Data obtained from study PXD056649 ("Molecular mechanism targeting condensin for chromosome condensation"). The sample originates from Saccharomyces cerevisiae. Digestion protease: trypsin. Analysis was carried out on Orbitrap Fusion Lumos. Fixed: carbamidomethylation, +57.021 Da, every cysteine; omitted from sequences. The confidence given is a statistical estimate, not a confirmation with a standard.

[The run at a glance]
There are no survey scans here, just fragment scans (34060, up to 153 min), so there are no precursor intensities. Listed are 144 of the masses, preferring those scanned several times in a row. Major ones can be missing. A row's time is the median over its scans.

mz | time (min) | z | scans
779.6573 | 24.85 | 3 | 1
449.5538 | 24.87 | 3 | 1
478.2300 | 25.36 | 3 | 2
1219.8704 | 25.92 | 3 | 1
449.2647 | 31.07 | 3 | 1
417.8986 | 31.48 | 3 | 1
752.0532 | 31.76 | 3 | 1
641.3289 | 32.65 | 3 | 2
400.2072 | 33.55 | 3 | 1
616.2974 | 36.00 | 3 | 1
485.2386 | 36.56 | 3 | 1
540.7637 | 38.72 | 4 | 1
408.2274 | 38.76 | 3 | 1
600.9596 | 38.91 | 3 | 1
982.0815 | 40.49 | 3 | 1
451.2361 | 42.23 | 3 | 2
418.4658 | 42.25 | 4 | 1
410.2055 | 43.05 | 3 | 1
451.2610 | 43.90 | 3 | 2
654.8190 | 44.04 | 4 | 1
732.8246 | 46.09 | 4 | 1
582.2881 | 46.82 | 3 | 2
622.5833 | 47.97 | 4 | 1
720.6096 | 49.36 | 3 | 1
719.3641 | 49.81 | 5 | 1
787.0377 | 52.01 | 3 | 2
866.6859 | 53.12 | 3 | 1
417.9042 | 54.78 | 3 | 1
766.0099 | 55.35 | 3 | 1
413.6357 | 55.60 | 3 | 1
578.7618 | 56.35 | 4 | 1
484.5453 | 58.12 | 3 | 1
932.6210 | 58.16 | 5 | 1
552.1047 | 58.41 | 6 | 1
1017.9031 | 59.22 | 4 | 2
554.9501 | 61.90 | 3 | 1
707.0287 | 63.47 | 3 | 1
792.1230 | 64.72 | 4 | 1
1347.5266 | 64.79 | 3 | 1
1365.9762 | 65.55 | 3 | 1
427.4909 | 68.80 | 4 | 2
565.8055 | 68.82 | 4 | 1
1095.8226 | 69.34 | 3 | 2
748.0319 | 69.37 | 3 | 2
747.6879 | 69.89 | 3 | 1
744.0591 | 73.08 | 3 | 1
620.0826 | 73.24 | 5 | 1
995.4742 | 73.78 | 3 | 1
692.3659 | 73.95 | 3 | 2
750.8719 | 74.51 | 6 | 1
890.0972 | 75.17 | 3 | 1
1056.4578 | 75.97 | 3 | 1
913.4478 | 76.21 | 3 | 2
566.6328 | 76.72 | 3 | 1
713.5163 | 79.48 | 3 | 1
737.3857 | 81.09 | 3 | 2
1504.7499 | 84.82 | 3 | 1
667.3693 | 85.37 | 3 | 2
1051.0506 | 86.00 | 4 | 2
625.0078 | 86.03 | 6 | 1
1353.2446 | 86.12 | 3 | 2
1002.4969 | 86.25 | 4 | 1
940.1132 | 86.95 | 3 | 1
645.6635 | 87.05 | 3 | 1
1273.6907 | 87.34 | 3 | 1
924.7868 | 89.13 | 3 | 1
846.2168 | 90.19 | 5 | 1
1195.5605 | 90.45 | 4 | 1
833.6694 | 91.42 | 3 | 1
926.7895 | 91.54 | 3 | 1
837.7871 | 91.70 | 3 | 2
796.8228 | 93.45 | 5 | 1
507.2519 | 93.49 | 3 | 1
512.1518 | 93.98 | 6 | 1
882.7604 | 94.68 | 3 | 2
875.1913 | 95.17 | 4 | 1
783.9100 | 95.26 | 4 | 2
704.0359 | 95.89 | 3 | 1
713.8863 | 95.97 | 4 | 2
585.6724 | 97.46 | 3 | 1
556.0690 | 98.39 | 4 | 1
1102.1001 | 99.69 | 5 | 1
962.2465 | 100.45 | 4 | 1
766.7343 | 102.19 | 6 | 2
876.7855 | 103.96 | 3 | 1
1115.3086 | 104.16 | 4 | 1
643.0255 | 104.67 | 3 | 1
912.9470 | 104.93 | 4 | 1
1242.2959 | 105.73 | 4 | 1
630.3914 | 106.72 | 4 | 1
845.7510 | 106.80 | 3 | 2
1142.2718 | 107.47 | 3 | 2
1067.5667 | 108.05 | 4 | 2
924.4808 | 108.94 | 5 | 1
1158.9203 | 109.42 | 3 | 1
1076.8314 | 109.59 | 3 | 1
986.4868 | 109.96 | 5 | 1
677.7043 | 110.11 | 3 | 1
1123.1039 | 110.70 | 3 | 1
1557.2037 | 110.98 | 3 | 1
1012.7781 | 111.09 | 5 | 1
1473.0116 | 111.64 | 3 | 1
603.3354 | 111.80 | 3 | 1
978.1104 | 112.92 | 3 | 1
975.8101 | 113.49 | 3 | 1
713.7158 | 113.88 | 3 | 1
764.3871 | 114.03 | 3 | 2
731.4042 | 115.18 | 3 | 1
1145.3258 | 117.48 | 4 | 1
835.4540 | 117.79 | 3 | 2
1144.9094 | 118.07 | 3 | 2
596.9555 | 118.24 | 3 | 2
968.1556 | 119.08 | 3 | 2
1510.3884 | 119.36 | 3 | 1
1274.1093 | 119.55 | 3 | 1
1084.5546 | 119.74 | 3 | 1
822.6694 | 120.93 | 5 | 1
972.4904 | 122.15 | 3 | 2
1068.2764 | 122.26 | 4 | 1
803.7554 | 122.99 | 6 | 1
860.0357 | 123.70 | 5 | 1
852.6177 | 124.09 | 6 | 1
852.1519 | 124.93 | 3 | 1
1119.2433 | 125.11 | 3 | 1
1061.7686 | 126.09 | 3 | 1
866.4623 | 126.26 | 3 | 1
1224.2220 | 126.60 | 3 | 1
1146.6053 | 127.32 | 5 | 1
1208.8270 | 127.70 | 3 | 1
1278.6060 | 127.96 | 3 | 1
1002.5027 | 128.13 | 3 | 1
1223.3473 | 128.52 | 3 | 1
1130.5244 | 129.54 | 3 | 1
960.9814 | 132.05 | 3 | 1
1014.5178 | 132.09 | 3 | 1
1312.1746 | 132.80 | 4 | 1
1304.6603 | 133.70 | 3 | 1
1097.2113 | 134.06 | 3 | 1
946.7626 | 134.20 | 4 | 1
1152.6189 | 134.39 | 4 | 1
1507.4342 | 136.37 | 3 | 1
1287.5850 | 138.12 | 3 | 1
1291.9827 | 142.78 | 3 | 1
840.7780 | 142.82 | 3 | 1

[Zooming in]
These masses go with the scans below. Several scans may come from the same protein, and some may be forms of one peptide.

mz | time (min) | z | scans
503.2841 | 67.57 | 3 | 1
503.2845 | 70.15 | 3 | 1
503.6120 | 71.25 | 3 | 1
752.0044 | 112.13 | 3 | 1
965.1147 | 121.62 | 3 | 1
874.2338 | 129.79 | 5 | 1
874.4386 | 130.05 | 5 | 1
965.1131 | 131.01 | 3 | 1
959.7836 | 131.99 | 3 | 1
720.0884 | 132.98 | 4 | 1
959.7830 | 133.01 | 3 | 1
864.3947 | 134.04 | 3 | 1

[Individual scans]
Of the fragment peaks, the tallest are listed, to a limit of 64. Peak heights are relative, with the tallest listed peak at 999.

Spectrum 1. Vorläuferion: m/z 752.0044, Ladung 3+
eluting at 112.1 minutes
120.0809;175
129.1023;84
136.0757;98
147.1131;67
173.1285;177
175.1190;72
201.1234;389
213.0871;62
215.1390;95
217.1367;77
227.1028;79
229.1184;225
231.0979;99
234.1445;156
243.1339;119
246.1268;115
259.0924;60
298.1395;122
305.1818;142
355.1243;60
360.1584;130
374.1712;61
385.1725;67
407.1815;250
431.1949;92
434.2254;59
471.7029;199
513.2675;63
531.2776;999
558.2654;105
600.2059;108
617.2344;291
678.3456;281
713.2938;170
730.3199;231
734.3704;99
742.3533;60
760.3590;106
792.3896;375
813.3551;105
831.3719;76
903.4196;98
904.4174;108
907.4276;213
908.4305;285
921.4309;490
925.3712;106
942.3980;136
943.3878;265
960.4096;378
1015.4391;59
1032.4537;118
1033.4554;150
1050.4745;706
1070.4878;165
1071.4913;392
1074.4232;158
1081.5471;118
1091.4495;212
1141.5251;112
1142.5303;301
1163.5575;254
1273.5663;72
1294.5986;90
Rank 1: CLDNNITEMLEENFPEASK (almost certain, 99%)
Source protein: Condensin complex subunit 3 (YCG1, Q06680)
Interpreted peaks: F immonium (120.0809) | y1-H2O (129.1023) | y1 (147.1131) | internal LD-CO (201.1234) | internal TE-H2O (213.0871) | internal IT (215.1390) | internal PE (227.1028) | internal LD (229.1184) | internal TE (231.0979) | y2 (234.1445) | internal LE (243.1339) | a2 (246.1268) | internal EE (259.0924) | internal PEA (298.1395) | y3 (305.1818) | internal FPE (374.1712) | internal PEAS (385.1725) | y4 (434.2254) | y5-H2O (513.2675) | y5 (531.2776) | b5-NH3 (600.2059) | b5 (617.2344) | y6 (678.3456) | b6-NH3 (713.2938) | b6 (730.3199) | y7 (792.3896) | b7-H2O (813.3551) | b7 (831.3719) | y8-H2O (903.4196) | y8-H2O isotope (904.4174) | y8 (921.4309) | b8-H2O (942.3980) | b8-NH3 (943.3878) | b8 (960.4096) | y9-NH3 (1033.4554) | y9 (1050.4745) | b9-NH3 (1074.4232) | b9 (1091.4495) | y10 (1163.5575) | y11 (1294.5986)

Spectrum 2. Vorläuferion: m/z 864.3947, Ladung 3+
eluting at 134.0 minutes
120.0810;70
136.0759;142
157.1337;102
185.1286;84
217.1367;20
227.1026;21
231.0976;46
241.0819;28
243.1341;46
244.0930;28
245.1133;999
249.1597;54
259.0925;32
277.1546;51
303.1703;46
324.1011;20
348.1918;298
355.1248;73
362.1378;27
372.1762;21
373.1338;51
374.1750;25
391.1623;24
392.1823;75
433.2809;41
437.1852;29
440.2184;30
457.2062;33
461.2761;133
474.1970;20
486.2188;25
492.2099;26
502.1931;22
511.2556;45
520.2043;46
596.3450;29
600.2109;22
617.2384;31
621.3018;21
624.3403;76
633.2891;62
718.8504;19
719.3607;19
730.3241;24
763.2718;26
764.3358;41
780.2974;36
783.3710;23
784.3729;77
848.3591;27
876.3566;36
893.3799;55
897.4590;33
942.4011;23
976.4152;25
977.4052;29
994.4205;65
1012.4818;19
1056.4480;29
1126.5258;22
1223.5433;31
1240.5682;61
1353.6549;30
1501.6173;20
Rank 1: AIYLYCLDNNITEMLEENFPE (almost certain, 99%)
Source protein: Condensin complex subunit 3 (YCG1, Q06680)
Interpreted peaks: F immonium (120.0810) | Y immonium (136.0759) | a2 (157.1337) | b2 (185.1286) | y2-H2O (227.1026) | internal TE (231.0976) | internal EE-H2O (241.0819) | internal LE (243.1341) | internal EN (244.0930) | y2 (245.1133) | internal IY-CO (249.1597) | internal EE (259.0925) | internal IY (277.1546) | internal YC (324.1011) | b3 (348.1918) | internal EEN-H2O (355.1248) | internal TEM (362.1378) | internal LEE (372.1762) | internal EEN (373.1338) | y3-H2O (374.1750) | internal ENF (391.1623) | y3 (392.1823) | a4 (433.2809) | internal LYC (437.1852) | internal YLY (440.2184) | internal LDNN (457.2062) | b4 (461.2761) | internal LEEN (486.2188) | internal EENF (520.2043) | a5 (596.3450) | b5 (624.3403) | b6 (784.3729) | b7 (897.4590) | b8 (1012.4818) | b9 (1126.5258) | b10-NH3 (1223.5433) | b10 (1240.5682) | b11 (1353.6549)

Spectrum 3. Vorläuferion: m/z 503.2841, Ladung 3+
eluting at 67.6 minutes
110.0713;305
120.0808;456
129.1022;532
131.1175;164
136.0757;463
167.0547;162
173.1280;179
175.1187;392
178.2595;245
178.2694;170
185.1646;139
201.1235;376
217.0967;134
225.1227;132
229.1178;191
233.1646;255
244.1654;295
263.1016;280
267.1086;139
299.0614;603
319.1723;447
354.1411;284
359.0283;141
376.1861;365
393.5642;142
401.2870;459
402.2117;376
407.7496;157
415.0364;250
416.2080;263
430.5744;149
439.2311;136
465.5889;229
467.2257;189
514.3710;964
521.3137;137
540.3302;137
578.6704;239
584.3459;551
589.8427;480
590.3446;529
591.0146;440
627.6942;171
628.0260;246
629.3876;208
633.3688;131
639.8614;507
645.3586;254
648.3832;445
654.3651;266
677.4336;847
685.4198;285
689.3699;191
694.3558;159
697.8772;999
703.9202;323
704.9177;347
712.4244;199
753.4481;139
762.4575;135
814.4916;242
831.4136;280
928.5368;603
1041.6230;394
Rank 1: LSEHLNHYILLR (almost certain, 99%)
Source protein: Condensin complex subunit 3 (YCG1, Q06680)
Interpreted peaks: H immonium (110.0713) | Y immonium (136.0757) | a2 (173.1280) | y1 (175.1187) | b2 (201.1235) | internal EH (267.1086) | internal SEH (354.1411) | y9 3+ (393.5642) | y3 (401.2870) | y6 2+ (407.7496) | b7 2+ (416.2080) | a4 (439.2311) | y11 3+ (465.5889) | b4 (467.2257) | y4 (514.3710) | y8 2+ (521.3137) | y9 2+ (589.8427) | y9 2+ isotope (590.3446) | y10-H2O 2+ (645.3586) | y10 2+ (654.3651) | y5 (677.4336) | y11-NH3 2+ (689.3699) | b6 (694.3558) | y11 2+ (697.8772) | y6 (814.4916) | b7 (831.4136) | y7 (928.5368) | y8 (1041.6230)

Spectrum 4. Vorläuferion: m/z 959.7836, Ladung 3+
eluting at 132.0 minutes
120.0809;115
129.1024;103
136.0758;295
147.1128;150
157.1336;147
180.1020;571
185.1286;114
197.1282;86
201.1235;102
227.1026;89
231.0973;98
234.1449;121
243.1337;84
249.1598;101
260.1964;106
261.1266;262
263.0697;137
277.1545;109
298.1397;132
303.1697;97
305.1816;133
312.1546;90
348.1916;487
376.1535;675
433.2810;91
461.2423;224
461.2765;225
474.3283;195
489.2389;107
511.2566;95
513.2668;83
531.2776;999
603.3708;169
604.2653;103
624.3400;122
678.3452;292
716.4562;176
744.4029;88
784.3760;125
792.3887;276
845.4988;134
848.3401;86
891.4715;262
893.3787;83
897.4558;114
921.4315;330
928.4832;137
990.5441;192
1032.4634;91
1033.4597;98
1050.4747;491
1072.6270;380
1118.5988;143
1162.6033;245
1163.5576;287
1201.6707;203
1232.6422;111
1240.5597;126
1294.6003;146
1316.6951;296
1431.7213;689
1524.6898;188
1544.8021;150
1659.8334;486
Compared with scan 2, the neutral mass is about 286.17 Da heavier. Recurring here: scan 2's b2, b3, b4, b5, b6, b7 and b10. Shifted by that mass: scan 2's y2 to 531.2776 (y5 here), y3 to 678.3452 (y6 here).
Rank 1: AIYLYCLDNNITEMLEENFPEASK (almost certain, 99%)
Source protein: Condensin complex subunit 3 (YCG1, Q06680)
Interpreted peaks: F immonium (120.0809) | y1-H2O (129.1024) | Y immonium (136.0758) | y1 (147.1128) | a2 (157.1336) | b2 (185.1286) | internal PE (227.1026) | internal TE (231.0973) | y2 (234.1449) | internal LE (243.1337) | internal IY-CO (249.1598) | internal IY (277.1545) | internal PEA (298.1397) | y3 (305.1816) | b3 (348.1916) | a4 (433.2810) | b4 (461.2765) | y5-H2O (513.2668) | y5 (531.2776) | b5 (624.3400) | y6 (678.3452) | b6 (784.3760) | y7 (792.3887) | b7 (897.4558) | y8 (921.4315) | y9-H2O (1032.4634) | y9-H2O isotope (1033.4597) | y9 (1050.4747) | y10 (1163.5576) | b10 (1240.5597) | y11 (1294.6003) | y13 (1524.6898)

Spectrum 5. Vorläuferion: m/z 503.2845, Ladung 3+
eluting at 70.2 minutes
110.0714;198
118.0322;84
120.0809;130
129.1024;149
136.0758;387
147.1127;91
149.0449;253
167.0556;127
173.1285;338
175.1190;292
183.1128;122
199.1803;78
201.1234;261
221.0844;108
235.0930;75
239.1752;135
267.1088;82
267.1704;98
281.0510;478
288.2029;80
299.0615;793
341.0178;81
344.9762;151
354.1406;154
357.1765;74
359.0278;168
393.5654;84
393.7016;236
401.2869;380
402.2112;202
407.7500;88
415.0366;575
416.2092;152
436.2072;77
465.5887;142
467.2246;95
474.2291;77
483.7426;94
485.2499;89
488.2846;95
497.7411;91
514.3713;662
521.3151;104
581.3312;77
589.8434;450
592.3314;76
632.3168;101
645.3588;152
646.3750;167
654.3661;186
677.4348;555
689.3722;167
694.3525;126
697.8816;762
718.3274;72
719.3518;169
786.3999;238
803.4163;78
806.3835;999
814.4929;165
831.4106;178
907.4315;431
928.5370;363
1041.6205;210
Same precursor as scan 3, but 3 min later. The peaks in common include that scan's y7, y8, y8 2+, y9 2+, y9 3+, y10 2+, y11 2+ and y11 3+.
Rank 1: LSEHLNHYILLR (almost certain, 99%)
Source protein: Condensin complex subunit 3 (YCG1, Q06680)
Interpreted peaks: H immonium (110.0714) | Y immonium (136.0758) | a2 (173.1285) | y1 (175.1190) | b2-H2O (183.1128) | b2 (201.1234) | internal EH (267.1088) | y2 (288.2029) | internal SEH (354.1406) | y9 3+ (393.5654) | y3 (401.2869) | y6 2+ (407.7500) | b7 2+ (416.2092) | y11 3+ (465.5887) | b4 (467.2246) | b8 2+ (497.7411) | y4 (514.3713) | y8 2+ (521.3151) | y9-NH3 2+ (581.3312) | y9 2+ (589.8434) | y10-H2O 2+ (645.3588) | y10 2+ (654.3661) | y5 (677.4348) | y11-NH3 2+ (689.3722) | b6 (694.3525) | y11 2+ (697.8816) | a7 (803.4163) | y6 (814.4929) | b7 (831.4106) | y7 (928.5370) | y8 (1041.6205)

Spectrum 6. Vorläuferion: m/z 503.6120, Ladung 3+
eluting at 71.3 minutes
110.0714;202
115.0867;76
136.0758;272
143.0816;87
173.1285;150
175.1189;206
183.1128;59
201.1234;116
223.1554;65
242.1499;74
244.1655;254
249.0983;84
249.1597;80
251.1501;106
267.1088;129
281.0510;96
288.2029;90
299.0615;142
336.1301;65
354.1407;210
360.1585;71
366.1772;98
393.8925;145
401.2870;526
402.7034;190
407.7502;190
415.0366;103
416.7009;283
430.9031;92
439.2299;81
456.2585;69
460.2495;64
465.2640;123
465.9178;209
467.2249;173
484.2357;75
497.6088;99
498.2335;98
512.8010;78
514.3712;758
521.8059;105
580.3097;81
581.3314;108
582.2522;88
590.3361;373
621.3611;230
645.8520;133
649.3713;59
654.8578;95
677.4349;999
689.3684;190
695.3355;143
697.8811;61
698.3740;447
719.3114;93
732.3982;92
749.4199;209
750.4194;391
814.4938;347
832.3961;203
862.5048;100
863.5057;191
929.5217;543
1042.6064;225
Against scan 5, this peptide measures about 0.98 Da heavier. Shared peaks include scan 5's b4, y1, y2, y3, y4, y5, y6 and y6 2+. Shifted by that mass, divided by the ion's charge: scan 5's b6 to 695.3355, b7 to 832.3961, b7 2+ to 416.7009, b8 2+ to 498.2335, y7 to 929.5217.
Rank 1: LSEHLN[Deamidated]HYILLR (almost certain, 99%)
Source protein: Condensin complex subunit 3 (YCG1, Q06680)
Interpreted peaks: H immonium (110.0714) | Y immonium (136.0758) | a2 (173.1285) | y1 (175.1189) | b2-H2O (183.1128) | b2 (201.1234) | internal HL-CO (223.1554) | internal EH-H2O (249.0983) | internal HL (251.1501) | internal EH (267.1088) | y2 (288.2029) | internal SEH-H2O (336.1301) | internal SEH (354.1407) | internal HLN[Deamidated] (366.1772) | y9 3+ (393.8925) | y3 (401.2870) | y6 2+ (407.7502) | b7 2+ (416.7009) | a4 (439.2299) | y7 2+ (465.2640) | y11 3+ (465.9178) | b4 (467.2249) | prec-H2O 3+ (497.6088) | b8 2+ (498.2335) | y4 (514.3712) | y8 2+ (521.8059) | b5 (580.3097) | y9 2+ (590.3361) | y10-H2O 2+ (645.8520) | y10 2+ (654.8578) | y5 (677.4349) | y11-H2O 2+ (689.3684) | b6 (695.3355) | y11 2+ (698.3740) | y6 (814.4938) | b7 (832.3961) | y7 (929.5217) | y8 (1042.6064)

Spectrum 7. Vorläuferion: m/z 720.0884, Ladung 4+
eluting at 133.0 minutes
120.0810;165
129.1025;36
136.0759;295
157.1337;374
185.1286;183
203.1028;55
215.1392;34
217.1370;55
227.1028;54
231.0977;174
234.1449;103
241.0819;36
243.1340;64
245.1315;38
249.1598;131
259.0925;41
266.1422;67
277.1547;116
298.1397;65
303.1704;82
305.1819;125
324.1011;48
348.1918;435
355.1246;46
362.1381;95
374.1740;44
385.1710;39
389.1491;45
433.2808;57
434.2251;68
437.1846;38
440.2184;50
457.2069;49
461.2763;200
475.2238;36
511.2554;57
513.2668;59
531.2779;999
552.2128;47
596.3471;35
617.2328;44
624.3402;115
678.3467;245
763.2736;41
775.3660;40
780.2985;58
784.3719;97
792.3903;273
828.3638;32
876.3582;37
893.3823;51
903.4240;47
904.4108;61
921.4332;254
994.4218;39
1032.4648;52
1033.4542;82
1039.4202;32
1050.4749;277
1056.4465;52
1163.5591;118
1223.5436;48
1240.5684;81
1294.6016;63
Same neutral mass as scan 4, at another charge. Recurring here: that scan's y3, y5, y6, y7, y8, y9, y10 and y11.
Rank 1: AIYLYCLDNNITEMLEENFPEASK (almost certain, 99%)
Source protein: Condensin complex subunit 3 (YCG1, Q06680)
Interpreted peaks: F immonium (120.0810) | y1-H2O (129.1025) | Y immonium (136.0759) | a2 (157.1337) | b2 (185.1286) | internal TE-CO (203.1028) | internal IT (215.1392) | internal ML-CO (217.1370) | internal PE (227.1028) | internal TE (231.0977) | y2 (234.1449) | internal EE-H2O (241.0819) | internal LE (243.1340) | internal ML (245.1315) | internal IY-CO (249.1598) | internal EE (259.0925) | y5 2+ (266.1422) | internal IY (277.1547) | internal PEA (298.1397) | y3 (305.1819) | internal YC (324.1011) | b3 (348.1918) | internal TEM (362.1381) | internal EML (374.1740) | internal PEAS (385.1710) | internal CLD (389.1491) | a4 (433.2808) | y4 (434.2251) | internal LYC (437.1846) | internal YLY (440.2184) | internal LDNN (457.2069) | b4 (461.2763) | internal ITEM (475.2238) | y5-H2O (513.2668) | y5 (531.2779) | internal YCLD (552.2128) | a5 (596.3471) | b5 (624.3402) | y6 (678.3467) | y7-NH3 (775.3660) | b6 (784.3719) | y7 (792.3903) | y8-H2O (903.4240) | y8-NH3 (904.4108) | y8 (921.4332) | y9-H2O (1032.4648) | y9-NH3 (1033.4542) | y9 (1050.4749) | y10 (1163.5591) | b10-NH3 (1223.5436) | b10 (1240.5684) | y11 (1294.6016)

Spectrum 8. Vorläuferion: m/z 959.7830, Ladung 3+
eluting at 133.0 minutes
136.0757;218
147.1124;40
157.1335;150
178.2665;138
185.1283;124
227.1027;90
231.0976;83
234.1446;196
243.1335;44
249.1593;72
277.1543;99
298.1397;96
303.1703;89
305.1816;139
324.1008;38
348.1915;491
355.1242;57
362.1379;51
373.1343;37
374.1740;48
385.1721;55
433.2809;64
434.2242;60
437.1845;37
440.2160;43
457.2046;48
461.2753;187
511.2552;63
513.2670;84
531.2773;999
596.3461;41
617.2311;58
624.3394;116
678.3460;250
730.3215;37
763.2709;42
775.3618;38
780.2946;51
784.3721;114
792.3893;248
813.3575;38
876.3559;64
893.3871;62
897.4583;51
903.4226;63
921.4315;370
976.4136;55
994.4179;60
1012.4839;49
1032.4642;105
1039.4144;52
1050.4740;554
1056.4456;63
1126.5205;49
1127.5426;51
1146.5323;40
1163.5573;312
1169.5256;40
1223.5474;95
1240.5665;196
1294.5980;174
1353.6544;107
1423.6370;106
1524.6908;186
Same precursor as scan 4. Shared peaks include scan 4's y5, y6, y7, y8, y9, y10, y11 and y13.
Rank 1: AIYLYCLDNNITEMLEENFPEASK (almost certain, 99%)
Source protein: Condensin complex subunit 3 (YCG1, Q06680)
Interpreted peaks: Y immonium (136.0757) | y1 (147.1124) | a2 (157.1335) | b2 (185.1283) | internal PE (227.1027) | internal TE (231.0976) | y2 (234.1446) | internal LE (243.1335) | internal IY-CO (249.1593) | internal IY (277.1543) | internal PEA (298.1397) | y3 (305.1816) | internal YC (324.1008) | b3 (348.1915) | internal EEN-H2O (355.1242) | internal TEM (362.1379) | internal EEN (373.1343) | internal EML (374.1740) | internal PEAS (385.1721) | a4 (433.2809) | y4 (434.2242) | internal LYC (437.1845) | internal YLY (440.2160) | internal LDNN (457.2046) | b4 (461.2753) | y5-H2O (513.2670) | y5 (531.2773) | a5 (596.3461) | b5 (624.3394) | y6 (678.3460) | y7-NH3 (775.3618) | b6 (784.3721) | y7 (792.3893) | b7 (897.4583) | y8-H2O (903.4226) | y8 (921.4315) | b8 (1012.4839) | y9-H2O (1032.4642) | y9 (1050.4740) | b9 (1126.5205) | y10-NH3 (1146.5323) | y10 (1163.5573) | b10-NH3 (1223.5474) | b10 (1240.5665) | y11 (1294.5980) | b11 (1353.6544) | y12 (1423.6370) | y13 (1524.6908)

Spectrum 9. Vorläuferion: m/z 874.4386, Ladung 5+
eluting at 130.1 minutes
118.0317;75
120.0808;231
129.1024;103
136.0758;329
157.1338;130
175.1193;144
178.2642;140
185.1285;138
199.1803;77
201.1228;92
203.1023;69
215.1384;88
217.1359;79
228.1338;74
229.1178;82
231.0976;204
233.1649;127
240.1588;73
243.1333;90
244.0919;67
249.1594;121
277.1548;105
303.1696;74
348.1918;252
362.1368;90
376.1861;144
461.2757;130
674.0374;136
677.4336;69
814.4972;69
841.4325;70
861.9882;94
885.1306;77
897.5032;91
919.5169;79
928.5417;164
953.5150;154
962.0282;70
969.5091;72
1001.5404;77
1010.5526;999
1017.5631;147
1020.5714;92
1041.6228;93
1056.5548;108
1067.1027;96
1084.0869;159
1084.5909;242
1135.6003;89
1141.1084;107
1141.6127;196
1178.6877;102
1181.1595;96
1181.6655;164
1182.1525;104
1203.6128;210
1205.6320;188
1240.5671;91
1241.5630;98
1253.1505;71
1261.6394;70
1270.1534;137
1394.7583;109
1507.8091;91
Rank 1: AIYLYCLDNNITEMLEENFPEASKLSEHLNHYILLR at M+2 (almost certain, 98%)
Source protein: Condensin complex subunit 3 (YCG1, Q06680)
Interpreted peaks: F immonium (120.0808) | Y immonium (136.0758) | a2 (157.1338) | y1 (175.1193) | b2 (185.1285) | internal LS (201.1228) | internal TE-CO (203.1023) | internal IT (215.1384) | internal NI (228.1338) | internal LD (229.1178) | internal TE (231.0976) | internal LE (243.1333) | internal EN (244.0919) | internal IY-CO (249.1594) | internal IY (277.1548) | b3 (348.1918) | internal TEM (362.1368) | b4 (461.2757) | y17 3+ (674.0374) | y5 (677.4336) | y6 (814.4972) | y14 2+ (861.9882) | y15 2+ (897.5032) | y7 (928.5417) | y16-NH3 2+ (953.5150) | y16 2+ (962.0282) | y17-H2O 2+ (1001.5404) | y17 2+ (1010.5526) | y8 (1041.6228) | y18 2+ (1084.0869) | y18 2+ isotope (1084.5909) | y19 2+ (1141.1084) | y19 2+ isotope (1141.6127) | y9 (1178.6877) | y20 2+ (1205.6320) | b10 (1240.5671) | b10 isotope (1241.5630) | y21-NH3 2+ (1261.6394) | y21 2+ (1270.1534) | y11 (1394.7583)

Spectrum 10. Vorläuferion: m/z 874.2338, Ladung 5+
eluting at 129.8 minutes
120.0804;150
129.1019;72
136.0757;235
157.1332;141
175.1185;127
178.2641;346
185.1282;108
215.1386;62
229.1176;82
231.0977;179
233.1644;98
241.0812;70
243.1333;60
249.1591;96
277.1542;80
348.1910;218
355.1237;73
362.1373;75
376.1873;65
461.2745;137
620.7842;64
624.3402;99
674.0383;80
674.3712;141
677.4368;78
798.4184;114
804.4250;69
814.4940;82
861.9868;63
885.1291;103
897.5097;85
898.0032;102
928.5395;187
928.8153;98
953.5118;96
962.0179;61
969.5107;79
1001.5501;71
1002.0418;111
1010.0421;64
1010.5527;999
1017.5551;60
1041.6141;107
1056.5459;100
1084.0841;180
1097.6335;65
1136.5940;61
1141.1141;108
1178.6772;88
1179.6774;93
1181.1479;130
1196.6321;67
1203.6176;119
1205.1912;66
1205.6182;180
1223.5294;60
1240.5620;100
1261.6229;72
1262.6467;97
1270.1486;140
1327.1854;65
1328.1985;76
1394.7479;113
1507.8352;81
Rank 1: AIYLYCLDNNITEMLEENFPEASKLSEHLNHYILLR at M+1 (more likely than not, 80%); AIYLYCLDN[Deamidated]NITEMLEENFPEASKLSEHLNHYILLR (less likely, 5%); AIYLYCLDNN[Deamidated]ITEMLEENFPEASKLSEHLNHYILLR (less likely, 5%)
Either deamidation, or the instrument picked a heavier isotope.
Source protein: Condensin complex subunit 3 (YCG1, Q06680)
Interpreted peaks (first sequence): F immonium (120.0804) | Y immonium (136.0757) | a2 (157.1332) | y1 (175.1185) | b2 (185.1282) | internal IT (215.1386) | internal LD (229.1176) | internal TE (231.0977) | internal LE (243.1333) | internal IY-CO (249.1591) | internal IY (277.1542) | b3 (348.1910) | internal TEM (362.1373) | b4 (461.2745) | b5 (624.3402) | y17 3+ (674.0383) | y17 3+ isotope (674.3712) | y5 (677.4368) | y6 (814.4940) | y14 2+ (861.9868) | y15 2+ (897.5097) | y7 (928.5395) | y16-NH3 2+ (953.5118) | y16 2+ (962.0179) | y17-H2O 2+ (1001.5501) | y17-NH3 2+ (1002.0418) | y17 2+ (1010.5527) | y8 (1041.6141) | y18 2+ (1084.0841) | y19 2+ (1141.1141) | y9 (1178.6772) | y9 isotope (1179.6774) | y20-H2O 2+ (1196.6321) | y20 2+ (1205.6182) | b10-NH3 (1223.5294) | b10 (1240.5620) | y21-NH3 2+ (1261.6229) | y21 2+ (1270.1486) | y11 (1394.7479) | y12 (1507.8352)

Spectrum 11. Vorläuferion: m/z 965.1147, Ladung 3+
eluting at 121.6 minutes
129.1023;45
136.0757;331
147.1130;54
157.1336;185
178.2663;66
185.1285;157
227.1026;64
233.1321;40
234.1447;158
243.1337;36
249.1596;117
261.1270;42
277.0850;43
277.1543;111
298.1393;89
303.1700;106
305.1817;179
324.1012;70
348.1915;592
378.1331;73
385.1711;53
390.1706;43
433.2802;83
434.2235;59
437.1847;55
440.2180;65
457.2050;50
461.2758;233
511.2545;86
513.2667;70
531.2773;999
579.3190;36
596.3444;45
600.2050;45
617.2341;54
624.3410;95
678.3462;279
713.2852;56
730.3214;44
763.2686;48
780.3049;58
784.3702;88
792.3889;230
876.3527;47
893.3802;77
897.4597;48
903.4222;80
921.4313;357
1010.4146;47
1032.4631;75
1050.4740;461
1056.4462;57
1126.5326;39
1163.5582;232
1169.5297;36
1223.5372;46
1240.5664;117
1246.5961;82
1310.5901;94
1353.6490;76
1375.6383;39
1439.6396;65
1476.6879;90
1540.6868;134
Relative to scan 4, the neutral mass is about 15.99 Da heavier. The peaks in common include that scan's y2, y3, y5, y6, y7, y8, y9 and y10. Shifted by that mass: that scan's y11 to 1310.5901, y13 to 1540.6868.
Rank 1: AIYLYCLDNNITEM[Oxidation]LEENFPEASK (almost certain, 99%)
Source protein: Condensin complex subunit 3 (YCG1, Q06680)
Interpreted peaks: y1-H2O (129.1023) | Y immonium (136.0757) | y1 (147.1130) | a2 (157.1336) | b2 (185.1285) | internal PE (227.1026) | internal M[Oxidation]L-CO (233.1321) | y2 (234.1447) | internal LE (243.1337) | internal IY-CO (249.1596) | internal M[Oxidation]L (261.1270) | internal EM[Oxidation] (277.0850) | internal IY (277.1543) | internal PEA (298.1393) | y3 (305.1817) | internal YC (324.1012) | b3 (348.1915) | internal TEM[Oxidation] (378.1331) | internal PEAS (385.1711) | internal EM[Oxidation]L (390.1706) | a4 (433.2802) | y4 (434.2235) | internal LYC (437.1847) | internal YLY (440.2180) | internal LDNN (457.2050) | b4 (461.2758) | y5-H2O (513.2667) | y5 (531.2773) | a5 (596.3444) | b5 (624.3410) | y6 (678.3462) | b6 (784.3702) | y7 (792.3889) | b7 (897.4597) | y8-H2O (903.4222) | y8 (921.4313) | y9-H2O (1032.4631) | y9 (1050.4740) | b9 (1126.5326) | y10 (1163.5582) | b10-NH3 (1223.5372) | b10 (1240.5664) | y11-CH4SO (1246.5961) | y11 (1310.5901) | b11 (1353.6490) | y12-CH4SO (1375.6383) | y12 (1439.6396) | y13-CH4SO (1476.6879) | y13 (1540.6868)

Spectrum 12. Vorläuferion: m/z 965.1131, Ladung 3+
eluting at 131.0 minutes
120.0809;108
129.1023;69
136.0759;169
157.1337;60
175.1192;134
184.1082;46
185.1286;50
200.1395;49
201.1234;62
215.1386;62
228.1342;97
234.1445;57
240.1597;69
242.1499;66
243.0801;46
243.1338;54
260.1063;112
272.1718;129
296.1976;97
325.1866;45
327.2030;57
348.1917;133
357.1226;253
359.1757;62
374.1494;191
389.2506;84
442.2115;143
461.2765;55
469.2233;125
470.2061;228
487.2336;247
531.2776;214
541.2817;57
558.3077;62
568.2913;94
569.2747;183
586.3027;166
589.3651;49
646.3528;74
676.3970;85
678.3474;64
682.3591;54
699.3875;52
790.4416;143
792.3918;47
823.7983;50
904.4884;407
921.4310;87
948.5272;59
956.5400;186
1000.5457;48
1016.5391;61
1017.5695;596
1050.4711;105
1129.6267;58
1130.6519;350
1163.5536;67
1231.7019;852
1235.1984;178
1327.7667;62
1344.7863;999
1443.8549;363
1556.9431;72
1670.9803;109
The same precursor as scan 11, but 9 min later. The peaks in common include that scan's b4, y2, y5, y6, y7, y8, y9 and y10.
Rank 1: AIYLYCLDNNITEM[Oxidation]LEENFPEASK (highly likely, 90%)
Source protein: Condensin complex subunit 3 (YCG1, Q06680)
Interpreted peaks: F immonium (120.0809) | y1-H2O (129.1023) | Y immonium (136.0759) | a2 (157.1337) | b2 (185.1286) | y2 (234.1445) | b3 (348.1917) | b4 (461.2765) | y5 (531.2776) | y6 (678.3474) | y7 (792.3918) | y8 (921.4310) | y9 (1050.4711) | y10 (1163.5536)

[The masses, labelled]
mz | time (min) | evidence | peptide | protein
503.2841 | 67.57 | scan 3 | LSEHLNHYILLR | YCG1
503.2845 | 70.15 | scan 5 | LSEHLNHYILLR | YCG1
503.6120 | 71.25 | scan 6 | LSEHLN[Deamidated]HYILLR | YCG1
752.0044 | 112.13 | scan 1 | CLDNNITEMLEENFPEASK | YCG1
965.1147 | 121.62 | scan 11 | AIYLYCLDNNITEM[Oxidation]LEENFPEASK | YCG1
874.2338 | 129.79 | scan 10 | AIYLYCLDNNITEMLEENFPEASKLSEHLNHYILLR at M+1 (uncertain) | YCG1
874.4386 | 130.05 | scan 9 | AIYLYCLDNNITEMLEENFPEASKLSEHLNHYILLR at M+2 | YCG1
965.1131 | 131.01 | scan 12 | AIYLYCLDNNITEM[Oxidation]LEENFPEASK | YCG1
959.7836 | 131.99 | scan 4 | AIYLYCLDNNITEMLEENFPEASK | YCG1
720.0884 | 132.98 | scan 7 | AIYLYCLDNNITEMLEENFPEASK | YCG1
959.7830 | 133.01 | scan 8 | AIYLYCLDNNITEMLEENFPEASK | YCG1
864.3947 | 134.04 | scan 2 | AIYLYCLDNNITEMLEENFPE | YCG1

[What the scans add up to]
- Scans 1, 2, 3, 4, 5, 6, 7, 8, 9, 10, 11 and 12: 5 peptides of Condensin complex subunit 3 (YCG1, Q06680). These scans cover residues 364-399 of its 1035 residues.